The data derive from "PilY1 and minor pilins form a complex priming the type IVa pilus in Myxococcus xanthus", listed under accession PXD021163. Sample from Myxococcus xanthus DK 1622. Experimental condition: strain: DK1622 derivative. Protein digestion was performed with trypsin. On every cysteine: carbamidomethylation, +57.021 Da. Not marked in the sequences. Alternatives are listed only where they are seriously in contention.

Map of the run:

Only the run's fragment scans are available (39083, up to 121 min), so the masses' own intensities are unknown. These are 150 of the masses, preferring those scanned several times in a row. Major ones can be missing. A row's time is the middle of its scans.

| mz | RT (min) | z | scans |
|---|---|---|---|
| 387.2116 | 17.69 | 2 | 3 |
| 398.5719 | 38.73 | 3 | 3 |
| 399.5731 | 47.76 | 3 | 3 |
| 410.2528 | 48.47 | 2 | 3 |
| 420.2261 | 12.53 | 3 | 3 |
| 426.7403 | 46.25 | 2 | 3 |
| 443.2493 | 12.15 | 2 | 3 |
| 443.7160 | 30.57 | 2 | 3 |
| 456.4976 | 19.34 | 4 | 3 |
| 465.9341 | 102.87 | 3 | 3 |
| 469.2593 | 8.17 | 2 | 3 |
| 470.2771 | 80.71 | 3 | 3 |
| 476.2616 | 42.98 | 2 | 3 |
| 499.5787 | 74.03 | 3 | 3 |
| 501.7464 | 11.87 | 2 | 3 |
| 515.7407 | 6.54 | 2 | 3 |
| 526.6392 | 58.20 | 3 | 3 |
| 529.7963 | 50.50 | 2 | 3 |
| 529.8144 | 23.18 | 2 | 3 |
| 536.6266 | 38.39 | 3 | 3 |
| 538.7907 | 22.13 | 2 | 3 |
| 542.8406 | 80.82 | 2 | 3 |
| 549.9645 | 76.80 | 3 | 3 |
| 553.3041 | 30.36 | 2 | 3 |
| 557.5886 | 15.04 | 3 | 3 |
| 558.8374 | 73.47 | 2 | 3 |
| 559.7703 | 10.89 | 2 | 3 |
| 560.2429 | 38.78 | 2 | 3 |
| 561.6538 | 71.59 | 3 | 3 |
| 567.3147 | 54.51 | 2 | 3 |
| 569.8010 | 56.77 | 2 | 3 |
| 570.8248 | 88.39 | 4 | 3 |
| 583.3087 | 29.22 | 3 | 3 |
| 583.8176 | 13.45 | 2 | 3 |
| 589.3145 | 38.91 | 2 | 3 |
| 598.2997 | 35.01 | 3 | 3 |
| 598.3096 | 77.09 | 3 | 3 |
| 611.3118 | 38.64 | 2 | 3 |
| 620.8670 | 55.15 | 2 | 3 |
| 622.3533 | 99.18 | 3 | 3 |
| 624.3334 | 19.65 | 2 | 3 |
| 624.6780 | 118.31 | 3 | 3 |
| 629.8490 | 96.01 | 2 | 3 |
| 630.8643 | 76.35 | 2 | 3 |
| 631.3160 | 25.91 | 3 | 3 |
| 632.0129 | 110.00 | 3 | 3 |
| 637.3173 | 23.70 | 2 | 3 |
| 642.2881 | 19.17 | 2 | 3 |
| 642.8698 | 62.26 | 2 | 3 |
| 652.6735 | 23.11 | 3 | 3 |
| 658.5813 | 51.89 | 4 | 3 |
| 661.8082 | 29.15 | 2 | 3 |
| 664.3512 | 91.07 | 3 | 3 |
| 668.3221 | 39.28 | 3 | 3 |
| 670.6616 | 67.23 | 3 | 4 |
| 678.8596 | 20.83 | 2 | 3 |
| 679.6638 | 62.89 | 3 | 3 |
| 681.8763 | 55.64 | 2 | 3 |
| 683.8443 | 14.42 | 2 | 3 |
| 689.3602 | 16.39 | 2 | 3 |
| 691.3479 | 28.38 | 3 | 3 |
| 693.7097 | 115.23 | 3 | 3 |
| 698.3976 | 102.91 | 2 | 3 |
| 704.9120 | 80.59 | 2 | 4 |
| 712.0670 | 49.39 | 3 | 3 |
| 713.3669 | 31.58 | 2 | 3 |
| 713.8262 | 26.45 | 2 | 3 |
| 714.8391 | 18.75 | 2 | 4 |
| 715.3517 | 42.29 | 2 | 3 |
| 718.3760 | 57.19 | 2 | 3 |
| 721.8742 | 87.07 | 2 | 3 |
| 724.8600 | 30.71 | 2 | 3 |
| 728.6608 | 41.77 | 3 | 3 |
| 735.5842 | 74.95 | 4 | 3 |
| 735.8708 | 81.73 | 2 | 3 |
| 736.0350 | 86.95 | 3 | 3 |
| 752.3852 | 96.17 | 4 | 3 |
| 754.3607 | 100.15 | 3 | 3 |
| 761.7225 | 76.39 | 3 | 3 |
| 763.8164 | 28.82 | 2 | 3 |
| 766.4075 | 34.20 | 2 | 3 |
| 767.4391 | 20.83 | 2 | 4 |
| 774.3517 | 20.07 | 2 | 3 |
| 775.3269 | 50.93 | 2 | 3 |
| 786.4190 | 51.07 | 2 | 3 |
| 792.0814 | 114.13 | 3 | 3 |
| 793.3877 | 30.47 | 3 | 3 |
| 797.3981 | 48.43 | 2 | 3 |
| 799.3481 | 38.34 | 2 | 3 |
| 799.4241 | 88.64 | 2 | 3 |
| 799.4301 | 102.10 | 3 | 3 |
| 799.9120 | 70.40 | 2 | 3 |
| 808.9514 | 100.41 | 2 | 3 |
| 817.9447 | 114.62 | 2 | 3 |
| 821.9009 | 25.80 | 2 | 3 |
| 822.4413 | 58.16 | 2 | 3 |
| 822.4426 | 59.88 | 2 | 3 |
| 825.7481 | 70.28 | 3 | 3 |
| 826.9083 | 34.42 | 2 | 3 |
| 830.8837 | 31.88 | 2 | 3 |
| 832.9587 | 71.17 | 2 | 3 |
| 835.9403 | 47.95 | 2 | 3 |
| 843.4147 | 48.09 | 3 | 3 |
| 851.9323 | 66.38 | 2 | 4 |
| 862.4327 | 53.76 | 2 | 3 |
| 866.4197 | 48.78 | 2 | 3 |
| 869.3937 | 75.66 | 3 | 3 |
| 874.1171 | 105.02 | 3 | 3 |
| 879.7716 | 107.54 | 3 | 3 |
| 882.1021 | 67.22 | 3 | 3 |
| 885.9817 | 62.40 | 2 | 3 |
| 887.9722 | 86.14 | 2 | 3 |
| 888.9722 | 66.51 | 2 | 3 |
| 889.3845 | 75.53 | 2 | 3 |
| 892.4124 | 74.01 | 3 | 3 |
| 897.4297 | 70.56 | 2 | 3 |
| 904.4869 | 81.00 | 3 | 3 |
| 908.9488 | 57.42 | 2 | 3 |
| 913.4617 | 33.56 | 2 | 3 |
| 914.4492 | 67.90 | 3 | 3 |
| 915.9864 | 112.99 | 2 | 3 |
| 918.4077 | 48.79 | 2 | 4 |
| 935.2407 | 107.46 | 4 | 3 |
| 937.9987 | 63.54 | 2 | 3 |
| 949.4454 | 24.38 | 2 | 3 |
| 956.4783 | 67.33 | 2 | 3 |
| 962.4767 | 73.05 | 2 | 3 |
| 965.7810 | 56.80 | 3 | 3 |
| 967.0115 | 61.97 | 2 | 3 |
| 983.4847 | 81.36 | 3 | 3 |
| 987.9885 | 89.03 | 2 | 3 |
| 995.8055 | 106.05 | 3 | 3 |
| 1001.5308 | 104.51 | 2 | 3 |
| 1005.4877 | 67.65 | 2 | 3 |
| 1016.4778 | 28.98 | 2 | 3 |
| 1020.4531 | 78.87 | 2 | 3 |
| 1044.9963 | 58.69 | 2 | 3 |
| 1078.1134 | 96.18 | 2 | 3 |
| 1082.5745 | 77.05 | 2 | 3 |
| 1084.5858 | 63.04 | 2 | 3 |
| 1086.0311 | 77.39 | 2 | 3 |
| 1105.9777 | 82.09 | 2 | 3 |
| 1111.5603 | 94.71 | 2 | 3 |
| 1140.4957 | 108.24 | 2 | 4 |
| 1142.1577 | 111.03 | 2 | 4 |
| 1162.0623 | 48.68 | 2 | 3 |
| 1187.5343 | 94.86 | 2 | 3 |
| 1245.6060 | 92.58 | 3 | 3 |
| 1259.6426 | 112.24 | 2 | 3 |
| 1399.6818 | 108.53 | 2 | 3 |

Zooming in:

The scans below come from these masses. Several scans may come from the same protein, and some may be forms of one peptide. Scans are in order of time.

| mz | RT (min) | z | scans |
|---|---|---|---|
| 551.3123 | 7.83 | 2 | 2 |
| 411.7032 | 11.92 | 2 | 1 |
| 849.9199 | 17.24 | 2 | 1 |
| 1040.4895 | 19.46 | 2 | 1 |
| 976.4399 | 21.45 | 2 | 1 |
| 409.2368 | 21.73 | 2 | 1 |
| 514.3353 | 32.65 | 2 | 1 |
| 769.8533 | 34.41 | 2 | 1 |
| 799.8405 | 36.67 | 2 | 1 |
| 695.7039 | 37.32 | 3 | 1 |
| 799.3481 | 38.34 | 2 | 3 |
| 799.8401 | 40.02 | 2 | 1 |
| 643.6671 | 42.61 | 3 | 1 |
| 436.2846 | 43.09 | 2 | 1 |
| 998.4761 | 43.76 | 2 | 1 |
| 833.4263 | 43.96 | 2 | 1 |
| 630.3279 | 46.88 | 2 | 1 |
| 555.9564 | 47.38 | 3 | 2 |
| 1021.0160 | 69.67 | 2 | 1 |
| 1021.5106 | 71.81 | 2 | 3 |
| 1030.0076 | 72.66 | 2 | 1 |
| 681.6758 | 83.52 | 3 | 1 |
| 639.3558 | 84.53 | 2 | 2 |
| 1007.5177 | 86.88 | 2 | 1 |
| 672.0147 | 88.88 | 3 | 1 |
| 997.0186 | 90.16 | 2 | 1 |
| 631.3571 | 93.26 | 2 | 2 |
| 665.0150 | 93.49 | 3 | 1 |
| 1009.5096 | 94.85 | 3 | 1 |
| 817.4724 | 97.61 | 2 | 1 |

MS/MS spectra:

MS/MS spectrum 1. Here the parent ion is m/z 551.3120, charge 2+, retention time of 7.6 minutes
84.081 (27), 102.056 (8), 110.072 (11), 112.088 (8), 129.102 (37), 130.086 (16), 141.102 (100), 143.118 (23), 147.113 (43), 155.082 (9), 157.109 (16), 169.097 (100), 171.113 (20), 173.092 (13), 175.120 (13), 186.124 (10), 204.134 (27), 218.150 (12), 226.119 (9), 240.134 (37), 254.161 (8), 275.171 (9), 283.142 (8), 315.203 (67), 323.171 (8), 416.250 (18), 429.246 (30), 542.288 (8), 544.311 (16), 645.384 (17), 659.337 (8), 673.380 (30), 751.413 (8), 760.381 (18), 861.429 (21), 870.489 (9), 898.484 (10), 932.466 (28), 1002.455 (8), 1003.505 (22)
Proposed peptide: RPPPPGAPGAGK
ID confidence: 99%
Matched peaks: 84.081 [imm. K-NH3] | 112.088 [imm. R-NH3] | 129.102 [y1-H2O] | 130.086 [y1-NH3] | 147.113 [y1] | 186.124 [y2-H2O] | 204.134 [y2] | 226.119 [int PGA] | 254.161 [b2] | 275.171 [y3] | 283.142 [int GAPG] | 323.171 [int PPGA] | 429.246 [y5] | 645.384 [a7] | 673.380 [b7] | 751.413 [y9] | 870.489 [a10] | 898.484 [b10]

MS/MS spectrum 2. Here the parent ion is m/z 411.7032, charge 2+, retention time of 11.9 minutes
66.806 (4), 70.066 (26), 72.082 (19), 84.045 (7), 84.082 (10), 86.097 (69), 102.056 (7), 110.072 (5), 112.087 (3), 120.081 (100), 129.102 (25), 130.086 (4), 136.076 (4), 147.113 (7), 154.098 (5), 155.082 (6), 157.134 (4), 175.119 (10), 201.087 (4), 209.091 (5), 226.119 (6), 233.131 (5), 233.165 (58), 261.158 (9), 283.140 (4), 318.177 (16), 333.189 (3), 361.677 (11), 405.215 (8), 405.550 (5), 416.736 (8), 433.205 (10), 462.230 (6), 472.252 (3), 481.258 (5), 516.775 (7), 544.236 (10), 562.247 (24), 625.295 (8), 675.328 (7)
Proposed peptide: FIEDGNK
ID confidence: 99%
Matched peaks: 84.045 [imm. E-H2O] | 84.082 [imm. K-NH3] | 86.097 [imm. L/I] | 102.056 [imm. E] | 120.081 [imm. F] | 129.102 [y1-H2O] | 130.086 [y1-NH3] | 147.113 [y1] | 233.165 [a2] | 261.158 [b2] | 318.177 [y3] | 433.205 [y4] | 544.236 [b5-H2O] | 562.247 [b5] | 675.328 [y6]

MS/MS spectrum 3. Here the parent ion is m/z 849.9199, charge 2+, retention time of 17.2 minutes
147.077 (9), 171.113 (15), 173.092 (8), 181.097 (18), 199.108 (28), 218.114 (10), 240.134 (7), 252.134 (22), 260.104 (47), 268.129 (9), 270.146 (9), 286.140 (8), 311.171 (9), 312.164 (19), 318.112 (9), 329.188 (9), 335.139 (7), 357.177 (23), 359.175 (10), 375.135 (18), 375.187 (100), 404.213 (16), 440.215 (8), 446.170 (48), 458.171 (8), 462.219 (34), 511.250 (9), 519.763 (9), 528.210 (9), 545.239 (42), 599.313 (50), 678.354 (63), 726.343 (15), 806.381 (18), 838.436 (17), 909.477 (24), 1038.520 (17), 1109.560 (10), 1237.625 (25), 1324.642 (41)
Proposed peptide: KEAQAAPAAAEAQSPTAS
ID confidence: 90%
Matched peaks: 171.113 [int PT-CO] | 173.092 [int TA] | 181.097 [int PT-H2O] | 199.108 [int PT] | 240.134 [b2-H2O] | 252.134 [int PTA-H2O] | 268.129 [int SPT-H2O] | 270.146 [int PTA] | 286.140 [int SPT] | 311.171 [b3-H2O] | 357.177 [y4-H2O] | 375.187 [y4] | 440.215 [b4-NH3] | 462.219 [y5] | 511.250 [b5-NH3] | 519.763 [b11^2+] | 599.313 [b6] | 678.354 [b7-H2O] | 838.436 [b9] | 909.477 [b10] | 1038.520 [b11] | 1109.560 [b12] | 1237.625 [b13] | 1324.642 [b14]

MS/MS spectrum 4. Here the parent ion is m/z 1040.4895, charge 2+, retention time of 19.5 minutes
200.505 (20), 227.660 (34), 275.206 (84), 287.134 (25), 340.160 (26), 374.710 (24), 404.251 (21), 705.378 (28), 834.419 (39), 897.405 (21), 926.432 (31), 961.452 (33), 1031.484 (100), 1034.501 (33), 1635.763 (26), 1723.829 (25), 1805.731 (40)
Proposed peptide: SAAGASSGAEEKAEETAEEKK
ID confidence: 90%
Matched peaks: 275.206 [y2] | 287.134 [b4] | 340.160 [b5-H2O] | 404.251 [y3] | 705.378 [y6] | 834.419 [y7] | 961.452 [y19^2+] | 1031.484 [precursor-H2O^2+] | 1034.501 [y9] | 1635.763 [y15]

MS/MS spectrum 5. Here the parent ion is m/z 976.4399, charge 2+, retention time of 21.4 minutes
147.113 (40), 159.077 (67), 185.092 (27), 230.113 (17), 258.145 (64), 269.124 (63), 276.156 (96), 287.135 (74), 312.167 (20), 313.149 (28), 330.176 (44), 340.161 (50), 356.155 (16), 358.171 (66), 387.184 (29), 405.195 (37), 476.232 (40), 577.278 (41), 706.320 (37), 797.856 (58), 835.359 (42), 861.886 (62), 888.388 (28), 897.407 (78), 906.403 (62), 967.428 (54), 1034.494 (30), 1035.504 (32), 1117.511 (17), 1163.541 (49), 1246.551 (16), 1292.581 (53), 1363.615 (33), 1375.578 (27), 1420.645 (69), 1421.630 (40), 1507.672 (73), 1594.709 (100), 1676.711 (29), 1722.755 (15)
Against scan 4, this peptide measures about 128.10 Da lighter. Recurring here: scan 4's b4. Shifted by that mass: scan 4's y2 to 147.113 (y1 here), y3 to 276.156 (y2 here), y6 to 577.278 (y5 here), y7 to 706.320 (y6 here), y9 to 906.403 (y8 here).
Proposed peptide: SAAGASSGAEEKAEETAEEK
ID confidence: 99%
Matched peaks: 147.113 [y1] | 159.077 [b2] | 230.113 [b3] | 258.145 [y2-H2O] | 269.124 [b4-H2O] | 276.156 [y2] | 287.135 [b4] | 330.176 [a5] | 340.161 [b5-H2O] | 358.171 [b5] | 387.184 [y3-H2O] | 405.195 [y3] | 476.232 [y4] | 577.278 [y5] | 706.320 [y6] | 797.856 [y15^2+] | 835.359 [y7] | 861.886 [y17^2+] | 888.388 [y8-H2O] | 897.407 [y18^2+] | 906.403 [y8] | 967.428 [precursor-H2O^2+] | 1034.494 [y9] | 1035.504 [y9 iso1] | 1117.511 [b13] | 1163.541 [y10] | 1246.551 [b14] | 1292.581 [y11] | 1363.615 [y12] | 1375.578 [b15] | 1420.645 [y13] | 1507.672 [y14] | 1594.709 [y15] | 1676.711 [b18] | 1722.755 [y17]

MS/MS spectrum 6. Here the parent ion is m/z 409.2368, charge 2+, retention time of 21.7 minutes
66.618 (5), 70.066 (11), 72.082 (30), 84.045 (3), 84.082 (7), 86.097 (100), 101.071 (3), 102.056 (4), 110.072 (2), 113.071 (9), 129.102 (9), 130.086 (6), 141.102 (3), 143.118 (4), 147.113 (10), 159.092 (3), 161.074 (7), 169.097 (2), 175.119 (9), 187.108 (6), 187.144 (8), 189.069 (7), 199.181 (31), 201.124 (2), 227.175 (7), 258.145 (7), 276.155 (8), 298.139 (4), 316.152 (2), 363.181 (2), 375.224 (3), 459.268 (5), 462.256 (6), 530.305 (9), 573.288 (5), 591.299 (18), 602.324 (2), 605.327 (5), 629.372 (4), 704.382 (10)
Proposed peptide: LLESVEK
ID confidence: 99%
Matched peaks: 72.082 [imm. V] | 84.045 [imm. E-H2O] | 84.082 [imm. K-NH3] | 86.097 [imm. L/I] | 102.056 [imm. E] | 129.102 [y1-H2O] | 130.086 [y1-NH3] | 147.113 [y1] | 169.097 [int SV-H2O] | 187.108 [int SV] | 199.181 [a2] | 227.175 [b2] | 258.145 [y2-H2O] | 276.155 [y2] | 298.139 [int ESV-H2O] | 316.152 [int ESV] | 375.224 [y3] | 462.256 [y4] | 573.288 [y5-H2O] | 591.299 [y5] | 704.382 [y6]

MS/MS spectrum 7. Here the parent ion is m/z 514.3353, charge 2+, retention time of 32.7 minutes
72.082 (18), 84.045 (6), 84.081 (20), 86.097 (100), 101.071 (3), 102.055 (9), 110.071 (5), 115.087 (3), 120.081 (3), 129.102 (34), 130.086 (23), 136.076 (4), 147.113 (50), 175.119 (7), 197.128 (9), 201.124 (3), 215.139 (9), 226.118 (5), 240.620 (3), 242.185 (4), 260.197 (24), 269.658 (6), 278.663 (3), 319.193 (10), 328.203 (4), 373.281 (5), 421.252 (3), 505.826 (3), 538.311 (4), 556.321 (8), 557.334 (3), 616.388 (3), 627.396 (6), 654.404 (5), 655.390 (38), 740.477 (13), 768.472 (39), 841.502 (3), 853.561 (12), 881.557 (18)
Proposed peptide: RAQVTVLLK
ID confidence: 99%
Matched peaks: 72.082 [imm. V] | 84.045 [imm. Q-NH3] | 84.081 [imm. K-NH3] | 86.097 [imm. L/I] | 101.071 [imm. Q] | 129.102 [y1-H2O] | 130.086 [y1-NH3] | 147.113 [y1] | 201.124 [int VT] | 242.185 [y2-H2O] | 260.197 [y2] | 269.658 [b5-H2O^2+] | 278.663 [b5^2+] | 319.193 [b6-H2O^2+] | 373.281 [y3] | 505.826 [precursor-NH3^2+] | 538.311 [b5-H2O] | 556.321 [b5] | 627.396 [a6] | 655.390 [b6] | 740.477 [a7] | 768.472 [b7] | 853.561 [a8] | 881.557 [b8]

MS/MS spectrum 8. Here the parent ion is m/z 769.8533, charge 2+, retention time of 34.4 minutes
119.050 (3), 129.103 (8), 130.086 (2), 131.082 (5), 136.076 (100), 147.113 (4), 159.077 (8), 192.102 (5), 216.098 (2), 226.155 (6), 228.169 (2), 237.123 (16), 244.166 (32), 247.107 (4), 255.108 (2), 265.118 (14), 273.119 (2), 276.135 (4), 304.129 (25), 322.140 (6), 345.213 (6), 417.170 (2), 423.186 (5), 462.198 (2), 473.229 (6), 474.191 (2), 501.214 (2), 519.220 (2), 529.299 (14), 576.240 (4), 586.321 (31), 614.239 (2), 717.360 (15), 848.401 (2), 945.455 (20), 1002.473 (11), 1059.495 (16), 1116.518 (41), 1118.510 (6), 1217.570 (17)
Proposed peptide: GTYTGGGPMMGPSTPK
ID confidence: 99%
Matched peaks: 129.103 [y1-H2O] | 130.086 [y1-NH3] | 131.082 [a2] | 136.076 [imm. Y] | 147.113 [y1] | 159.077 [b2] | 216.098 [int TGG] | 226.155 [y2-H2O] | 237.123 [int TY-CO] | 244.166 [y2] | 247.107 [int TY-H2O] | 265.118 [int TY] | 273.119 [int TGGG] | 304.129 [b3-H2O] | 322.140 [b3] | 345.213 [y3] | 423.186 [b4] | 462.198 [b5-H2O] | 473.229 [y9^2+] | 519.220 [b6-H2O] | 529.299 [y5] | 576.240 [b7-H2O] | 586.321 [y6] | 717.360 [y7] | 848.401 [y8] | 945.455 [y9] | 1002.473 [y10] | 1059.495 [y11] | 1116.518 [y12] | 1217.570 [y13]

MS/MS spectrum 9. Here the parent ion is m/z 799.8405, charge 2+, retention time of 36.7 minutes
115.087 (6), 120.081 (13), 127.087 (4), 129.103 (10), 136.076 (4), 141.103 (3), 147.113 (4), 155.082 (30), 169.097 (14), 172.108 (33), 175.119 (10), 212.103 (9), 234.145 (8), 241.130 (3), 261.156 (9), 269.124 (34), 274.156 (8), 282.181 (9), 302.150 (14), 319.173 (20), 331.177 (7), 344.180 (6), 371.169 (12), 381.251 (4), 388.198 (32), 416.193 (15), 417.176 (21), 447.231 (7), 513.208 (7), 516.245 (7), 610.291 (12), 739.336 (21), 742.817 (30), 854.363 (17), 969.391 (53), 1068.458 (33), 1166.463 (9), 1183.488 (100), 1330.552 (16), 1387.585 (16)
Proposed peptide: GGPGFN[+0.9840]VDDEYQSGR
ID confidence: 99%
Matched peaks: 120.081 [imm. F] | 127.087 [int GP-CO] | 136.076 [imm. Y] | 155.082 [int GP] | 175.119 [y1] | 212.103 [b3] | 241.130 [a4] | 269.124 [b4] | 302.150 [y3-NH3] | 319.173 [y3] | 388.198 [a5] | 416.193 [b5] | 417.176 [int PGFN[+0.9840]] | 447.231 [y4] | 513.208 [b6-H2O] | 516.245 [int PGFN[+0.9840]V] | 610.291 [y5] | 739.336 [y6] | 742.817 [y13^2+] | 854.363 [y7] | 969.391 [y8] | 1068.458 [y9] | 1166.463 [y10-NH3] | 1183.488 [y10] | 1330.552 [y11] | 1387.585 [y12]

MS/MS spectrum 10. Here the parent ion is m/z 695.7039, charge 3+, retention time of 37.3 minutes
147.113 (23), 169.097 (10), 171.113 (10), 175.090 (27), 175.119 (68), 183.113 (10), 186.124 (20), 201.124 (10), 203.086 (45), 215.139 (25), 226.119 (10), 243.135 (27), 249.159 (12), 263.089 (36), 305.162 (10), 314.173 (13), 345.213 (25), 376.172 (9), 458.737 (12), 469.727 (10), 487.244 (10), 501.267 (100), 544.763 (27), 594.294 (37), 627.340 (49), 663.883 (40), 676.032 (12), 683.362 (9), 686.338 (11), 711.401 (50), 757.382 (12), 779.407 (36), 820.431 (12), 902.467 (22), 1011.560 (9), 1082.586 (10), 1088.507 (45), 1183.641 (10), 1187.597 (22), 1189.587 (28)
Proposed peptide: RWVGQFQTADGKPIPQEK
ID confidence: 90%
Matched peaks: 147.113 [y1] | 314.173 [b5^2+] | 501.267 [y4] | 627.340 [b5] | 711.401 [y6] | 757.382 [b6-NH3] | 902.467 [b7] | 1011.560 [y9] | 1082.586 [y10] | 1183.641 [y11] | 1189.587 [b10]

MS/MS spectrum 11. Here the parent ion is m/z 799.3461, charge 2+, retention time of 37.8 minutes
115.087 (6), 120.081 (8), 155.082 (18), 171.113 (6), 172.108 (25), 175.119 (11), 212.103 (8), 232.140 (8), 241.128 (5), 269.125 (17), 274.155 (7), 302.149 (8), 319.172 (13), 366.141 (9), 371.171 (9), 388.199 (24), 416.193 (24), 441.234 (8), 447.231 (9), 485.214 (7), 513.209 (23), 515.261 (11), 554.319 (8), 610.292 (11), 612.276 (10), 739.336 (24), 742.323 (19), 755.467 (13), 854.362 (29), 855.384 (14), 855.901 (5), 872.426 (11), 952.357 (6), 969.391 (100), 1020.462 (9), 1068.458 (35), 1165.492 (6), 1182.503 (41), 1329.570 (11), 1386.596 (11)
Compared with scan 9, the neutral mass is about 0.99 Da lighter. Shared peaks include that scan's y1, y3, y4, y5, y6, y7, y8 and y9. Moved by the same mass, divided by the ion's charge: that scan's y10 to 1182.503, y11 to 1329.570, y12 to 1386.596, y13^2+ to 742.323.
Proposed peptide: GGPGFNVDDEYQSGR
ID confidence: 99%
Matched peaks: 120.081 [imm. F] | 155.082 [int GP] | 175.119 [y1] | 212.103 [b3] | 232.140 [y2] | 241.128 [a4] | 269.125 [b4] | 302.149 [y3-NH3] | 319.172 [y3] | 388.199 [a5] | 416.193 [b5] | 447.231 [y4] | 513.209 [b6-NH3] | 515.261 [int PGFNV] | 610.292 [y5] | 612.276 [b7-NH3] | 739.336 [y6] | 742.323 [y13^2+] | 854.362 [y7] | 952.357 [y8-NH3] | 969.391 [y8] | 1068.458 [y9] | 1182.503 [y10] | 1329.570 [y11] | 1386.596 [y12]

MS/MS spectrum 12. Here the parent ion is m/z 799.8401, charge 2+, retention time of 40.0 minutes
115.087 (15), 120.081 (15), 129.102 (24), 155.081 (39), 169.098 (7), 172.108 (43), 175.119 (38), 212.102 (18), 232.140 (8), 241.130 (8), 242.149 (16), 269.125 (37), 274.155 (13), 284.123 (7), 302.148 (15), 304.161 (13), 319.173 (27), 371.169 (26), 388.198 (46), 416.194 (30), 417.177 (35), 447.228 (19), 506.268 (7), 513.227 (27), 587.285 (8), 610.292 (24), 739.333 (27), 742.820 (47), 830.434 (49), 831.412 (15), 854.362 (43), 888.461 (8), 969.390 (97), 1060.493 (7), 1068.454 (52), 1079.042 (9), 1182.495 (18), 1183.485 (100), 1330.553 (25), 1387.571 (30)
The same precursor as scan 9, but 3 min later. The peaks in common include that scan's y6, y7, y8, y9, y10, y11, y12 and y13^2+.
Proposed peptide: GGPGFN[+0.9840]VDDEYQSGR
ID confidence: 98%
Matched peaks: 120.081 [imm. F] | 155.081 [int GP] | 175.119 [y1] | 212.102 [b3] | 232.140 [y2] | 241.130 [a4] | 269.125 [b4] | 302.148 [y3-NH3] | 319.173 [y3] | 388.198 [a5] | 416.194 [b5] | 417.177 [int PGFN[+0.9840]] | 447.228 [y4] | 610.292 [y5] | 739.333 [y6] | 742.820 [y13^2+] | 854.362 [y7] | 969.390 [y8] | 1068.454 [y9] | 1183.485 [y10] | 1330.553 [y11] | 1387.571 [y12]

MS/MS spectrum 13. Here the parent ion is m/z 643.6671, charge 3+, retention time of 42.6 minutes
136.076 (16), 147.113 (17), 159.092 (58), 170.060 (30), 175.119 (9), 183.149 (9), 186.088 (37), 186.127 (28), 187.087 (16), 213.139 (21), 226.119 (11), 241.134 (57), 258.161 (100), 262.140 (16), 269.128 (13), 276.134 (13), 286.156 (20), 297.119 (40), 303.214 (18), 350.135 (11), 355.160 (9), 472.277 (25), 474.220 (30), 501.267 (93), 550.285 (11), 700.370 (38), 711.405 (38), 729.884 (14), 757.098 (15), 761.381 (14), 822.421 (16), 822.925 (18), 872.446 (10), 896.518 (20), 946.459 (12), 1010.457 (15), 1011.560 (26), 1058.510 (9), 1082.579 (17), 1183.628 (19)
Relative to scan 10, this peptide measures about 156.11 Da lighter. The peaks in common include scan 10's y1, y4, y6, y9, y10 and y11.
Proposed peptide: WVGQFQTADGKPIPQEK
ID confidence: 99%
Matched peaks: 147.113 [y1] | 159.092 [imm. W] | 186.088 [int GQ] | 226.119 [int PQ] | 258.161 [a2] | 276.134 [int QF] | 286.156 [b2] | 355.160 [int PQE] | 501.267 [y4] | 711.405 [y6] | 729.884 [y13^2+] | 822.421 [y15^2+] | 822.925 [y15^2+ iso1] | 896.518 [y8] | 1011.560 [y9] | 1082.579 [y10] | 1183.628 [y11]

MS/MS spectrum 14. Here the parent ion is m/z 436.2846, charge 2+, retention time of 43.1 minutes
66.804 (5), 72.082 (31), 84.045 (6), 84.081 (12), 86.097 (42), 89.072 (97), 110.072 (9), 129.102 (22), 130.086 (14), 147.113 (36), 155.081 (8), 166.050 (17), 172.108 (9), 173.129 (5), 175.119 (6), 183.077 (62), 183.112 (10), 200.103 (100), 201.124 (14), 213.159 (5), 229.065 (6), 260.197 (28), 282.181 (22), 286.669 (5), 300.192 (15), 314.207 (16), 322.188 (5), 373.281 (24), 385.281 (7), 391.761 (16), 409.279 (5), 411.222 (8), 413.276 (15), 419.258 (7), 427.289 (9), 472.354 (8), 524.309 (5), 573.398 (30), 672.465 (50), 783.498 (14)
Compared with scan 7, the neutral mass is about 156.10 Da lighter. The peaks in common include scan 7's y1, y2 and y3.
Proposed peptide: AQVTVLLK
ID confidence: 99%
Matched peaks: 72.082 [imm. V] | 84.045 [imm. Q-NH3] | 84.081 [imm. K-NH3] | 86.097 [imm. L/I] | 129.102 [y1-H2O] | 130.086 [y1-NH3] | 147.113 [y1] | 172.108 [a2] | 173.129 [int VT-CO] | 183.077 [b2-NH3] | 183.112 [int VT-H2O] | 200.103 [b2] | 201.124 [int VT] | 213.159 [int VL] | 260.197 [y2] | 282.181 [int VTV-H2O] | 300.192 [int VTV] | 314.207 [int TVL] | 373.281 [y3] | 391.761 [y7-H2O^2+] | 413.276 [int VTVL] | 427.289 [int TVLL] | 472.354 [y4] | 573.398 [y5] | 672.465 [y6] | 783.498 [y7-NH3]

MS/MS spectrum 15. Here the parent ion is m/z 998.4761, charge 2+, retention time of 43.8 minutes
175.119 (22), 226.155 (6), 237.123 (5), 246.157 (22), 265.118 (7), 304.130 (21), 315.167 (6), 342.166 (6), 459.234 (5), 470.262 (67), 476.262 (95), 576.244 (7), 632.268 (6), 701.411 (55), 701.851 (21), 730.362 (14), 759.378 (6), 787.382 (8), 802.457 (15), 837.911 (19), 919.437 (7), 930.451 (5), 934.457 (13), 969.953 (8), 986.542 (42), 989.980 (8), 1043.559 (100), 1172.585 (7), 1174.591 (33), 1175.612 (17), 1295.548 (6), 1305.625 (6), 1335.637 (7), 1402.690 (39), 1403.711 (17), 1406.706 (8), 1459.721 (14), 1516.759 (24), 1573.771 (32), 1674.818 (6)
Compared with scan 8, this peptide measures about 457.25 Da heavier. Shifted by that mass: scan 8's y2 to 701.411 (y6 here), y3 to 802.457 (y7 here), y5 to 986.542 (y9 here), y6 to 1043.559 (y10 here), y7 to 1174.591 (y11 here).
Proposed peptide: GTYTGGGPMMGPSTPKPGFR
ID confidence: 99%
Matched peaks: 175.119 [y1] | 226.155 [int PK] | 237.123 [int TY-CO] | 265.118 [int TY] | 304.130 [b3-H2O] | 459.234 [y4-NH3] | 476.262 [y4] | 576.244 [b7-H2O] | 701.411 [y6] | 701.851 [y13^2+] | 730.362 [y14^2+] | 787.382 [y16^2+] | 802.457 [y7] | 837.911 [y17^2+] | 919.437 [y18^2+] | 969.953 [y19^2+] | 986.542 [y9] | 989.980 [precursor-NH3^2+] | 1043.559 [y10] | 1174.591 [y11] | 1295.548 [b14] | 1305.625 [y12] | 1402.690 [y13] | 1459.721 [y14] | 1516.759 [y15] | 1573.771 [y16] | 1674.818 [y17]
Likely also present: AKDLYAYELSSSAQPPEK/2 at m/z 998.99, with 315.167 [b3] | 470.262 [y4] | 930.451 [y9] | 1172.585 [y11] | 1335.637 [y12]

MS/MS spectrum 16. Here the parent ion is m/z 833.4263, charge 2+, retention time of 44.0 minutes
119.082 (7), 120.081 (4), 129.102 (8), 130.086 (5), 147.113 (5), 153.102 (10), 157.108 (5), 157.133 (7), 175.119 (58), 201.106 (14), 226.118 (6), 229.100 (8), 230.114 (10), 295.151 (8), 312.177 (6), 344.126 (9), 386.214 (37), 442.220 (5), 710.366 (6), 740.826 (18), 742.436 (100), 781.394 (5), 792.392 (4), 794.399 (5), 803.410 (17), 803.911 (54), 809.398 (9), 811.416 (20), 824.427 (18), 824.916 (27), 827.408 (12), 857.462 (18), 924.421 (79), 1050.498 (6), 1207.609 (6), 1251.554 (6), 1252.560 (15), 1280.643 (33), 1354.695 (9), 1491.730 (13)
Proposed peptide: TQRPYYDGIIFHR
ID confidence: 99%
Matched peaks: 120.081 [imm. F] | 157.108 [y1-H2O] | 175.119 [y1] | 230.114 [b2] | 295.151 [y2-NH3] | 312.177 [y2] | 386.214 [b3] | 442.220 [y3-NH3] | 710.366 [y11-NH3^2+] | 742.436 [y6] | 781.394 [a6] | 809.398 [b6] | 824.427 [precursor-H2O^2+] | 824.916 [precursor-NH3^2+] | 857.462 [y7] | 924.421 [b7] | 1207.609 [b10] | 1280.643 [y10] | 1491.730 [b12]

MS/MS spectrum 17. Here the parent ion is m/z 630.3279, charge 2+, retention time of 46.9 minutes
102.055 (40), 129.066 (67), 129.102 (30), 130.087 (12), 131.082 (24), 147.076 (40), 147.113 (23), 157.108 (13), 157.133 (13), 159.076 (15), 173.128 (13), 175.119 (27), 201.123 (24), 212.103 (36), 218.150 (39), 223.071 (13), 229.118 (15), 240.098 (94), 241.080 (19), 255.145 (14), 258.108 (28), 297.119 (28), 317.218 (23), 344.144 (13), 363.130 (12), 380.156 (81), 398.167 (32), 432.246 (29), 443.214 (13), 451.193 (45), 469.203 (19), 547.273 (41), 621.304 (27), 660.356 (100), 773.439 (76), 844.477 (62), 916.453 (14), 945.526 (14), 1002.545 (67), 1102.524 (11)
Proposed peptide: EQGTAILDDVAK
ID confidence: 99%
Matched peaks: 102.055 [a1] | 129.102 [y1-H2O] | 130.087 [y1-NH3] | 131.082 [int GT-CO] | 147.113 [y1] | 159.076 [int GT] | 201.123 [y2-NH3] | 218.150 [y2] | 229.118 [int LD] | 240.098 [b2-H2O] | 241.080 [b2-NH3] | 258.108 [b2] | 297.119 [b3-H2O] | 317.218 [y3] | 344.144 [int LDD] | 398.167 [b4-H2O] | 432.246 [y4] | 443.214 [int LDDV] | 469.203 [b5-H2O] | 547.273 [y5] | 660.356 [y6] | 773.439 [y7] | 844.477 [y8] | 945.526 [y9] | 1002.545 [y10]

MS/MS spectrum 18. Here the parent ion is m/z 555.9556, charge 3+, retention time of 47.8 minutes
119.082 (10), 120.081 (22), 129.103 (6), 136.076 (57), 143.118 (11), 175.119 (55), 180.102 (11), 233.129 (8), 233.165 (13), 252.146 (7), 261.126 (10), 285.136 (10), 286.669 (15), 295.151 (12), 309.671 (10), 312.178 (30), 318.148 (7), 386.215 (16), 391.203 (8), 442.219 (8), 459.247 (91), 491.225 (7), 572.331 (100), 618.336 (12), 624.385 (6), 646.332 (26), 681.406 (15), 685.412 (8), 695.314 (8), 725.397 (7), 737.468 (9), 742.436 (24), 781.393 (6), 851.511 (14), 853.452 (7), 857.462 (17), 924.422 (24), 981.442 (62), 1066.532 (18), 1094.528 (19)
Same neutral mass as scan 16, at another charge, but 4 min later. The peaks in common include that scan's b3, b7, y1, y2, y6 and y7.
Proposed peptide: TQRPYYDGIIFHR
ID confidence: 99%
Matched peaks: 120.081 [imm. F] | 136.076 [imm. Y] | 175.119 [y1] | 233.129 [b4-H2O^2+] | 261.126 [int PY] | 285.136 [int FH] | 286.669 [y4^2+] | 295.151 [y2-NH3] | 312.178 [y2] | 386.215 [b3] | 442.219 [y3-NH3] | 459.247 [y3] | 491.225 [b8^2+] | 572.331 [y4] | 618.336 [a5] | 646.332 [b5] | 685.412 [y5] | 742.436 [y6] | 857.462 [y7] | 924.422 [b7] | 981.442 [b8] | 1066.532 [a9] | 1094.528 [b9]

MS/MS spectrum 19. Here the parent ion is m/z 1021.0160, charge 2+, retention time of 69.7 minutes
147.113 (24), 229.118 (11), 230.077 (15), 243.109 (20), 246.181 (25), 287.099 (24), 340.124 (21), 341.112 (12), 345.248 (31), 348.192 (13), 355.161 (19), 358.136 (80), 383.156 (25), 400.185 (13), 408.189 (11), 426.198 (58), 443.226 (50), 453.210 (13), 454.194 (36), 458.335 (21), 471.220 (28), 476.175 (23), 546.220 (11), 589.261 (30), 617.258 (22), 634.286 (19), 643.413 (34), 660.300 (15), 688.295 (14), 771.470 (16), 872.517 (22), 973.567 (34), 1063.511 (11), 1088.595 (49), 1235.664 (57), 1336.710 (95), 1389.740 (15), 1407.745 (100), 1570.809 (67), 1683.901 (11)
Proposed peptide: AGNDLYATFDTTQGQIVVK
ID confidence: 99%
Matched peaks: 147.113 [y1] | 229.118 [int DL] | 230.077 [int ND] | 243.109 [b3] | 246.181 [y2] | 287.099 [int GND] | 340.124 [b4-H2O] | 341.112 [b4-NH3] | 345.248 [y3] | 348.192 [int LYA] | 358.136 [b4] | 400.185 [int GNDL] | 443.226 [a5] | 453.210 [b5-H2O] | 454.194 [b5-NH3] | 458.335 [y4] | 471.220 [b5] | 617.258 [b6-NH3] | 634.286 [b6] | 643.413 [y6] | 688.295 [b7-NH3] | 771.470 [y7] | 872.517 [y8] | 973.567 [y9] | 1088.595 [y10] | 1235.664 [y11] | 1336.710 [y12] | 1389.740 [y13-H2O] | 1407.745 [y13] | 1570.809 [y14] | 1683.901 [y15]

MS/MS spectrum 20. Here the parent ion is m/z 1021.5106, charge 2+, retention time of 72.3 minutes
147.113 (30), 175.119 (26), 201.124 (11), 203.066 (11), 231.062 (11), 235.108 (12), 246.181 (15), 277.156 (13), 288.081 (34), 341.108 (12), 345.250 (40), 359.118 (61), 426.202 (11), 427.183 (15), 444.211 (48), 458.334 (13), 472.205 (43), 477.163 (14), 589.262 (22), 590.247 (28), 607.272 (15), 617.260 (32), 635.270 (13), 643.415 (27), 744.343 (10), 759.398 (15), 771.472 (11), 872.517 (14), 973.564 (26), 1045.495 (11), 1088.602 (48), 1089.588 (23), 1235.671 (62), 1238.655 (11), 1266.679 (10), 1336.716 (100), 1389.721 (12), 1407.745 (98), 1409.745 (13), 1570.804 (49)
Relative to scan 19, the neutral mass is about 0.99 Da heavier. The peaks in common include that scan's y7, y8, y9, y10, y11, y12, y13 and y14. Moved by the same mass: that scan's b4 to 359.118, b5 to 472.205, b6 to 635.270.
Proposed peptide: AGN[+0.9840]DLYATFDTTQGQIVVK
ID confidence: 95%
Matched peaks: 147.113 [y1] | 203.066 [int N[+0.9840]D-CO] | 231.062 [int N[+0.9840]D] | 235.108 [int YA] | 246.181 [y2] | 277.156 [int LY] | 288.081 [int GN[+0.9840]D] | 341.108 [b4-H2O] | 345.250 [y3] | 359.118 [b4] | 444.211 [a5] | 458.334 [y4] | 472.205 [b5] | 607.272 [a6] | 617.260 [b6-H2O] | 635.270 [b6] | 643.415 [y6] | 771.472 [y7] | 872.517 [y8] | 973.564 [y9] | 1088.602 [y10] | 1235.671 [y11] | 1336.716 [y12] | 1389.721 [y13-H2O] | 1407.745 [y13] | 1570.804 [y14]

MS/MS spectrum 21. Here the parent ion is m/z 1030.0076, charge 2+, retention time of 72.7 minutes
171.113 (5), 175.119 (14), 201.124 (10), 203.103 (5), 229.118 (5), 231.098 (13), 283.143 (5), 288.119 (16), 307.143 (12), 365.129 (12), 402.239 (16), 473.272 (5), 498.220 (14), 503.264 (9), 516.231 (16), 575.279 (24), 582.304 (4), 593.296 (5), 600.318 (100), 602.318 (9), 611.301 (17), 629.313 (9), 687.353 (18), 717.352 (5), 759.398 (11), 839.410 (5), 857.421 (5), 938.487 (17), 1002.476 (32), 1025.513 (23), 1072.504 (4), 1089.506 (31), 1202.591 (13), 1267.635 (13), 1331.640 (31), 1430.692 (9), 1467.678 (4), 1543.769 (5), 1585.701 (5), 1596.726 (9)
Proposed peptide: TEGLDLVEISPM[+15.9949]ASPPVCK
ID confidence: 99%
Matched peaks: 171.113 [int GL] | 201.124 [int IS] | 203.103 [a2] | 229.118 [int LD] | 231.098 [b2] | 288.119 [b3] | 307.143 [y2] | 498.220 [b5-H2O] | 503.264 [y4] | 516.231 [b5] | 600.318 [y5] | 611.301 [b6-H2O] | 629.313 [b6] | 687.353 [y6] | 839.410 [b8-H2O] | 857.421 [b8] | 1002.476 [y9] | 1025.513 [y10-CH4SO] | 1089.506 [y10] | 1202.591 [y11] | 1267.635 [y12-CH4SO] | 1331.640 [y12] | 1430.692 [y13]

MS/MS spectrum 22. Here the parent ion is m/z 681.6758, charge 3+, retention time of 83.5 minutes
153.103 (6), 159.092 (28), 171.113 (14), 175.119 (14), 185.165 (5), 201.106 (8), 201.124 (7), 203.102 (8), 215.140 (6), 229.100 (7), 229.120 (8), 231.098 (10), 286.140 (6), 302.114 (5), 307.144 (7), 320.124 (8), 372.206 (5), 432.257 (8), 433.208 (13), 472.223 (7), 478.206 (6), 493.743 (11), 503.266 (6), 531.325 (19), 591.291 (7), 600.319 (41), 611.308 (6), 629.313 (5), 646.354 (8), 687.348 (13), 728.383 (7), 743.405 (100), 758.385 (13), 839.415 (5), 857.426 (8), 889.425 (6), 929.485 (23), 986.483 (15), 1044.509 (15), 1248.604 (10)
Compared with scan 21, this peptide measures about 16.00 Da lighter. The peaks in common include that scan's b2, b6, b8, y2, y4, y5 and y6. Moved by the same mass: scan 21's y9 to 986.483.
Proposed peptide: TEGLDLVEISPMASPPVCK
ID confidence: 99%
Matched peaks: 203.102 [a2] | 231.098 [b2] | 286.140 [int GLD] | 307.144 [y2] | 493.743 [y9^2+] | 503.266 [y4] | 600.319 [y5] | 611.308 [b6-H2O] | 629.313 [b6] | 687.348 [y6] | 728.383 [b7] | 758.385 [y7] | 839.415 [b8-H2O] | 857.426 [b8] | 889.425 [y8] | 986.483 [y9]

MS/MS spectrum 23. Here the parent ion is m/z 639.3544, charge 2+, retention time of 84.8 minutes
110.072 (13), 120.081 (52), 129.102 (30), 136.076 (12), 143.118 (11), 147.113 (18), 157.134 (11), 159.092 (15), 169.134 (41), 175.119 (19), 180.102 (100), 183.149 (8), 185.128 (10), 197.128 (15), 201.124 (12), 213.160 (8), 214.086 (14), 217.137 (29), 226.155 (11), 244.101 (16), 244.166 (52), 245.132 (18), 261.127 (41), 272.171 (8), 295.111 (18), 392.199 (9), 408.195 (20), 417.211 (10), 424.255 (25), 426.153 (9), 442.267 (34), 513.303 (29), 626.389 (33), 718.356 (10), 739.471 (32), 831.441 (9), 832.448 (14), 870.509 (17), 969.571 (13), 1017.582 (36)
Proposed peptide: LM[+15.9949]FMILAPTPK
ID confidence: 99%
Matched peaks: 120.081 [imm. F] | 129.102 [y1-H2O] | 147.113 [y1] | 157.134 [int LA-CO] | 185.128 [int LA] | 197.128 [b2-CH4SO] | 217.137 [int MI-CO] | 226.155 [y2-H2O] | 244.166 [y2] | 245.132 [int MI] | 261.127 [b2] | 295.111 [int M[+15.9949]F] | 392.199 [int FMI] | 408.195 [b3] | 424.255 [y4-H2O] | 426.153 [int M[+15.9949]FM] | 442.267 [y4] | 513.303 [y5] | 626.389 [y6] | 739.471 [y7] | 870.509 [y8] | 1017.582 [y9]

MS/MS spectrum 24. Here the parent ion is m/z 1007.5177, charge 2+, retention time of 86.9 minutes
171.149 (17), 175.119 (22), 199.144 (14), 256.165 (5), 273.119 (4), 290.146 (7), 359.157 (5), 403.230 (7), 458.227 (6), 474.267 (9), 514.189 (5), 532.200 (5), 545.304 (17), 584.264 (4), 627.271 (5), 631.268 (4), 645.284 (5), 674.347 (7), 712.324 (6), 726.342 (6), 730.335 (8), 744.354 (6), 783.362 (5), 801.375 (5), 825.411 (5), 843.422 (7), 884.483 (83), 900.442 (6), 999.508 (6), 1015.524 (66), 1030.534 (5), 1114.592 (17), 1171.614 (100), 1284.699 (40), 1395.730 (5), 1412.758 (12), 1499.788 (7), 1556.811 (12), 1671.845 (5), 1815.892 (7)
Proposed peptide: VVGSDGSQLGVMPLEAALDR
ID confidence: 99%
Matched peaks: 171.149 [a2] | 175.119 [y1] | 199.144 [b2] | 256.165 [b3] | 273.119 [y2-NH3] | 290.146 [y2] | 359.157 [int VGSD] | 403.230 [y3] | 458.227 [b5] | 474.267 [y4] | 545.304 [y5] | 584.264 [b7-H2O] | 674.347 [y6] | 712.324 [b8-H2O] | 730.335 [b8] | 825.411 [b9-H2O] | 843.422 [b9] | 884.483 [y8] | 900.442 [b10] | 999.508 [b11] | 1015.524 [y9] | 1114.592 [y10] | 1171.614 [y11] | 1284.699 [y12] | 1395.730 [y13-NH3] | 1412.758 [y13] | 1499.788 [y14] | 1556.811 [y15] | 1671.845 [y16] | 1815.892 [y18]

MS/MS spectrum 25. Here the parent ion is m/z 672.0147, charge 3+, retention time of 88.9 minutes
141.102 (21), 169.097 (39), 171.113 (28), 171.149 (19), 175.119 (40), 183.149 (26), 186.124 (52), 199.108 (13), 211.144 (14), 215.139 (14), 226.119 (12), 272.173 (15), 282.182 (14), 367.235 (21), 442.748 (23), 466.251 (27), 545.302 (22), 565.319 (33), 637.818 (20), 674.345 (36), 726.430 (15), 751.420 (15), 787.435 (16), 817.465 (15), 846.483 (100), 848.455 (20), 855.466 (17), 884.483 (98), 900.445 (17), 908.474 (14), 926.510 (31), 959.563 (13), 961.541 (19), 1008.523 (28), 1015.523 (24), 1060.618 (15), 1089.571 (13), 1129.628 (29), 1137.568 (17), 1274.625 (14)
Same neutral mass as scan 24, at another charge, but 2 min later. Recurring here: scan 24's b10, y1, y5, y6, y8 and y9.
Proposed peptide: VVGSDGSQLGVMPLEAALDR
ID confidence: 90%
Matched peaks: 171.149 [a2] | 175.119 [y1] | 442.748 [y8^2+] | 545.302 [y5] | 674.345 [y6] | 787.435 [y7] | 884.483 [y8] | 900.445 [b10] | 1015.523 [y9]
Likely also present: DKVIELDLYAETLSHLR/3 at m/z 672.37, with 726.430 [y6] | 855.466 [y7] | 926.510 [y8] | 1089.571 [y9]

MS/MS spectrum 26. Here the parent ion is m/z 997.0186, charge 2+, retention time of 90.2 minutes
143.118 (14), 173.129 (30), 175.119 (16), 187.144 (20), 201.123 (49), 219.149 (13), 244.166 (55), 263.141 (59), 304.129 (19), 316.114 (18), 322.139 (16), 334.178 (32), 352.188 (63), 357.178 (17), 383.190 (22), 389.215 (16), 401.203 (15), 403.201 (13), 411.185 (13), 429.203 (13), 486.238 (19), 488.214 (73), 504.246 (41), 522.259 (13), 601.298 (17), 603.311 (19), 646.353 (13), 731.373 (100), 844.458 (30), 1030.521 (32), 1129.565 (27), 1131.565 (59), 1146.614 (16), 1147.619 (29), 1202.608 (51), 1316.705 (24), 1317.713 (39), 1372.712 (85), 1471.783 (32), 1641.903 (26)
Proposed peptide: TVSSFVGLATGELPFQDPK
ID confidence: 99%
Matched peaks: 173.129 [a2] | 201.123 [b2] | 244.166 [y2] | 304.129 [int SSF-H2O] | 322.139 [int SSF] | 334.178 [int SFV] | 357.178 [b4-H2O] | 401.203 [int TGEL] | 488.214 [int PFQD] | 504.246 [b5-H2O] | 522.259 [b5] | 603.311 [b6-H2O] | 731.373 [y6] | 844.458 [y7] | 1030.521 [y9] | 1131.565 [y10] | 1202.608 [y11] | 1372.712 [y13] | 1471.783 [y14]

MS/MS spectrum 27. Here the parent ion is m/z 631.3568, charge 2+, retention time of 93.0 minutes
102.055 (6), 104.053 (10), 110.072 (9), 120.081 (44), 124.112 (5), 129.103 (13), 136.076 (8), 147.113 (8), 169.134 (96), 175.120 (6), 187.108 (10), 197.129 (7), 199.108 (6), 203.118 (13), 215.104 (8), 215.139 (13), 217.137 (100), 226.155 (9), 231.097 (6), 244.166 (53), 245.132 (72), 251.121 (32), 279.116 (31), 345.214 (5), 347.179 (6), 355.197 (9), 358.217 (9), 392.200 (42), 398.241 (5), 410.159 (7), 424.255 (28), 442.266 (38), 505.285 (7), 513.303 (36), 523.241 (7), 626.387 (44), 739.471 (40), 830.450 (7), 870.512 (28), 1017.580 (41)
Relative to scan 23, the neutral mass is about 16.00 Da lighter. The peaks in common include scan 23's y1, y2, y4, y5, y6, y7, y8 and y9. Moved by the same mass: that scan's b2 to 245.132, b3 to 392.200.
Proposed peptide: LMFMILAPTPK
ID confidence: 99%
Matched peaks: 104.053 [imm. M] | 120.081 [imm. F] | 129.103 [y1-H2O] | 147.113 [y1] | 199.108 [int PT] | 217.137 [a2] | 226.155 [y2-H2O] | 244.166 [y2] | 245.132 [b2] | 251.121 [int MF-CO] | 279.116 [int MF] | 345.214 [y3] | 358.217 [int MIL] | 392.200 [b3] | 410.159 [int MFM] | 424.255 [y4-H2O] | 442.266 [y4] | 505.285 [int FMIL] | 513.303 [y5] | 523.241 [b4] | 626.387 [y6] | 739.471 [y7] | 870.512 [y8] | 1017.580 [y9]

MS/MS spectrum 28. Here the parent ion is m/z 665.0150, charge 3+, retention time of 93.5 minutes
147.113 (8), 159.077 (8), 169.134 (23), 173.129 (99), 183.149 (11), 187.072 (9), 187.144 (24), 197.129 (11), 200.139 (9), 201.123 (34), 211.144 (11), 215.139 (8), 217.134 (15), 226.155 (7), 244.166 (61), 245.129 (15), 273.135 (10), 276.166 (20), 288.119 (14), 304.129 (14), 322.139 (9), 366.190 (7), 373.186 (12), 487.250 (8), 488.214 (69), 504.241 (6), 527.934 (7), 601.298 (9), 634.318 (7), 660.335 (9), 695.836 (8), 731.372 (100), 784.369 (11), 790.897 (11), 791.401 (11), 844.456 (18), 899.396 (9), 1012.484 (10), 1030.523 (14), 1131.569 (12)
Same neutral mass as scan 26, at another charge, but 3 min later. Shared peaks include that scan's b2, y2, y6, y7, y9 and y10.
Proposed peptide: TVSSFVGLATGELPFQDPK
ID confidence: 99%
Matched peaks: 147.113 [y1] | 159.077 [int TG] | 173.129 [a2] | 183.149 [int LP-CO] | 187.072 [int GE] | 201.123 [b2] | 211.144 [int LP] | 217.134 [int PF-CO] | 226.155 [y2-H2O] | 244.166 [y2] | 245.129 [int PF] | 288.119 [int TGE] | 304.129 [int SSF-H2O] | 322.139 [int SSF] | 366.190 [y6^2+] | 373.186 [int PFQ] | 487.250 [y4] | 488.214 [int PFQD] | 504.241 [b5-H2O] | 634.318 [y5] | 660.335 [b7-H2O] | 731.372 [y6] | 844.456 [y7] | 1030.523 [y9] | 1131.569 [y10]

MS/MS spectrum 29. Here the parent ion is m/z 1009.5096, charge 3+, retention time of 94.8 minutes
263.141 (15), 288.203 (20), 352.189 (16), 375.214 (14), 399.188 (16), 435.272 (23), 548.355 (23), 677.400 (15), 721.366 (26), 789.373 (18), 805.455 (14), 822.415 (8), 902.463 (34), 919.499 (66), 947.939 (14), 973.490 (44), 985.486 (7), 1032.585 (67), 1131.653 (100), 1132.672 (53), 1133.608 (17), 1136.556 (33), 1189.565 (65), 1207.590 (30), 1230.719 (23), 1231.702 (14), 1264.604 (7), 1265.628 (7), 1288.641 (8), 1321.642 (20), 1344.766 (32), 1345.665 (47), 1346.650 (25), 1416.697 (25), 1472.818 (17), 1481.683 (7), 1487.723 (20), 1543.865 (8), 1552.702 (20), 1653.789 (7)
Proposed peptide: unidentified

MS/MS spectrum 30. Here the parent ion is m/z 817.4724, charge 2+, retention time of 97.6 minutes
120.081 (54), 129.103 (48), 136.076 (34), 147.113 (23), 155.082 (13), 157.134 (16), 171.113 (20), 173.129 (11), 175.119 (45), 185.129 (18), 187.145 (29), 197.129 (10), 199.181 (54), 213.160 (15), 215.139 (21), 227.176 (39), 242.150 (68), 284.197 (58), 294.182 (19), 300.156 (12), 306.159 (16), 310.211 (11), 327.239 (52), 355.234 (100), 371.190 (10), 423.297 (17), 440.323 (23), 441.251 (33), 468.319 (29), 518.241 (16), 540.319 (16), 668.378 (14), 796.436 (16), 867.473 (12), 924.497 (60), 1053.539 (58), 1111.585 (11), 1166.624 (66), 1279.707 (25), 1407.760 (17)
Proposed peptide: LLGAIIEGAQGAVFFK
ID confidence: 99%
Matched peaks: 120.081 [imm. F] | 129.103 [y1-H2O] | 147.113 [y1] | 157.134 [int AI-CO] | 171.113 [int LG] | 185.129 [int AI] | 199.181 [a2] | 227.176 [b2] | 242.150 [int LGA] | 284.197 [b3] | 294.182 [y2] | 300.156 [int IEG] | 327.239 [a4] | 355.234 [b4] | 371.190 [int IEGA] | 440.323 [a5] | 441.251 [y3] | 468.319 [b5] | 540.319 [y4] | 668.378 [y6] | 796.436 [y7] | 867.473 [y8] | 924.497 [y9] | 1053.539 [y10] | 1166.624 [y11] | 1279.707 [y12] | 1407.760 [y14]

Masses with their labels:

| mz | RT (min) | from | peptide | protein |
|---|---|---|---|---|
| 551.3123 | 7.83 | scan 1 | RPPPPGAPGAGK | infC |
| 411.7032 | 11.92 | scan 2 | FIEDGNK | infC |
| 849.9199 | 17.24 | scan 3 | KEAQAAPAAAEAQSPTAS | infC |
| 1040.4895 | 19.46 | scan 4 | SAAGASSGAEEKAEETAEEKK | infC |
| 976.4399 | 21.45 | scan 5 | SAAGASSGAEEKAEETAEEK | infC |
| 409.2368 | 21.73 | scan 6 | LLESVEK | Uncharacterized protein (Q1CWS2) |
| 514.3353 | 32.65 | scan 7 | RAQVTVLLK | infC |
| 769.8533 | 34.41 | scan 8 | GTYTGGGPMMGPSTPK | Uncharacterized protein (Q1CWS2) |
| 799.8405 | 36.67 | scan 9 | GGPGFN[+0.9840]VDDEYQSGR | Peptidyl-prolyl cis-trans isomerase (Q1D5X7) |
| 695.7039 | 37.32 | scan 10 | RWVGQFQTADGKPIPQEK | Uncharacterized protein (Q1CWS2) |
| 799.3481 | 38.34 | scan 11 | GGPGFNVDDEYQSGR | Peptidyl-prolyl cis-trans isomerase (Q1D5X7) |
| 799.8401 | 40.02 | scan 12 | GGPGFN[+0.9840]VDDEYQSGR | Peptidyl-prolyl cis-trans isomerase (Q1D5X7) |
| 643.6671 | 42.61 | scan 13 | WVGQFQTADGKPIPQEK | Uncharacterized protein (Q1CWS2) |
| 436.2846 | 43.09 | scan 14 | AQVTVLLK | infC |
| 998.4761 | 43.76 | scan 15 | GTYTGGGPMMGPSTPKPGFR | Uncharacterized protein (Q1CWS2) |
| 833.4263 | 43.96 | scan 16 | TQRPYYDGIIFHR | Peptidyl-prolyl cis-trans isomerase (Q1D5X7) |
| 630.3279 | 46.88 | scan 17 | EQGTAILDDVAK | infC |
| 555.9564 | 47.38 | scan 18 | TQRPYYDGIIFHR | Peptidyl-prolyl cis-trans isomerase (Q1D5X7) |
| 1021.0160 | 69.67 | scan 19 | AGNDLYATFDTTQGQIVVK | Peptidyl-prolyl cis-trans isomerase (Q1D5X7) |
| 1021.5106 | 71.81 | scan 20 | AGN[+0.9840]DLYATFDTTQGQIVVK | Peptidyl-prolyl cis-trans isomerase (Q1D5X7) |
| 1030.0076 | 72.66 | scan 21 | TEGLDLVEISPM[+15.9949]ASPPVCK | infC |
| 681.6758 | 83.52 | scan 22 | TEGLDLVEISPMASPPVCK | infC |
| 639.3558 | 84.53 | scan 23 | LM[+15.9949]FMILAPTPK | infC |
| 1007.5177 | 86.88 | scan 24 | VVGSDGSQLGVMPLEAALDR | infC |
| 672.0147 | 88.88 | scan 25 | VVGSDGSQLGVMPLEAALDR | infC |
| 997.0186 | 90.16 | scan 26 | TVSSFVGLATGELPFQDPK | Peptidyl-prolyl cis-trans isomerase (Q1D5X7) |
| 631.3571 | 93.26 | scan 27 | LMFMILAPTPK | infC |
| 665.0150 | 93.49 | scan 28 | TVSSFVGLATGELPFQDPK | Peptidyl-prolyl cis-trans isomerase (Q1D5X7) |
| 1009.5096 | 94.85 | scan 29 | not assigned | - |
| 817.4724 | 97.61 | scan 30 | LLGAIIEGAQGAVFFK | Uncharacterized protein (Q1CWS2) |

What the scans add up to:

- Scans 1, 2, 3, 4, 5, 7, 14, 17, 21, 22, 23, 24, 25 and 27: 11 peptides of Translation initiation factor IF-3 (infC, Q1DES4). These scans cover residues 28-47, 50-68, 88-96, 119-125, 141-152, 170-180 and 198-247 of its 247 residues.
- Scans 6, 8, 10, 13, 15 and 30: 6 peptides of Uncharacterized protein (MXAN_7038, Q1CWS2). These scans cover residues 133-150, 170-205 and 223-229 of its 230 residues.
- Scans 9, 11, 12, 16, 18, 19, 20, 26 and 28: 4 peptides of Peptidyl-prolyl cis-trans isomerase (MXAN_3764, Q1D5X7). These scans cover residues 24-42, 51-69, 74-86 and 104-118 of its 198 residues.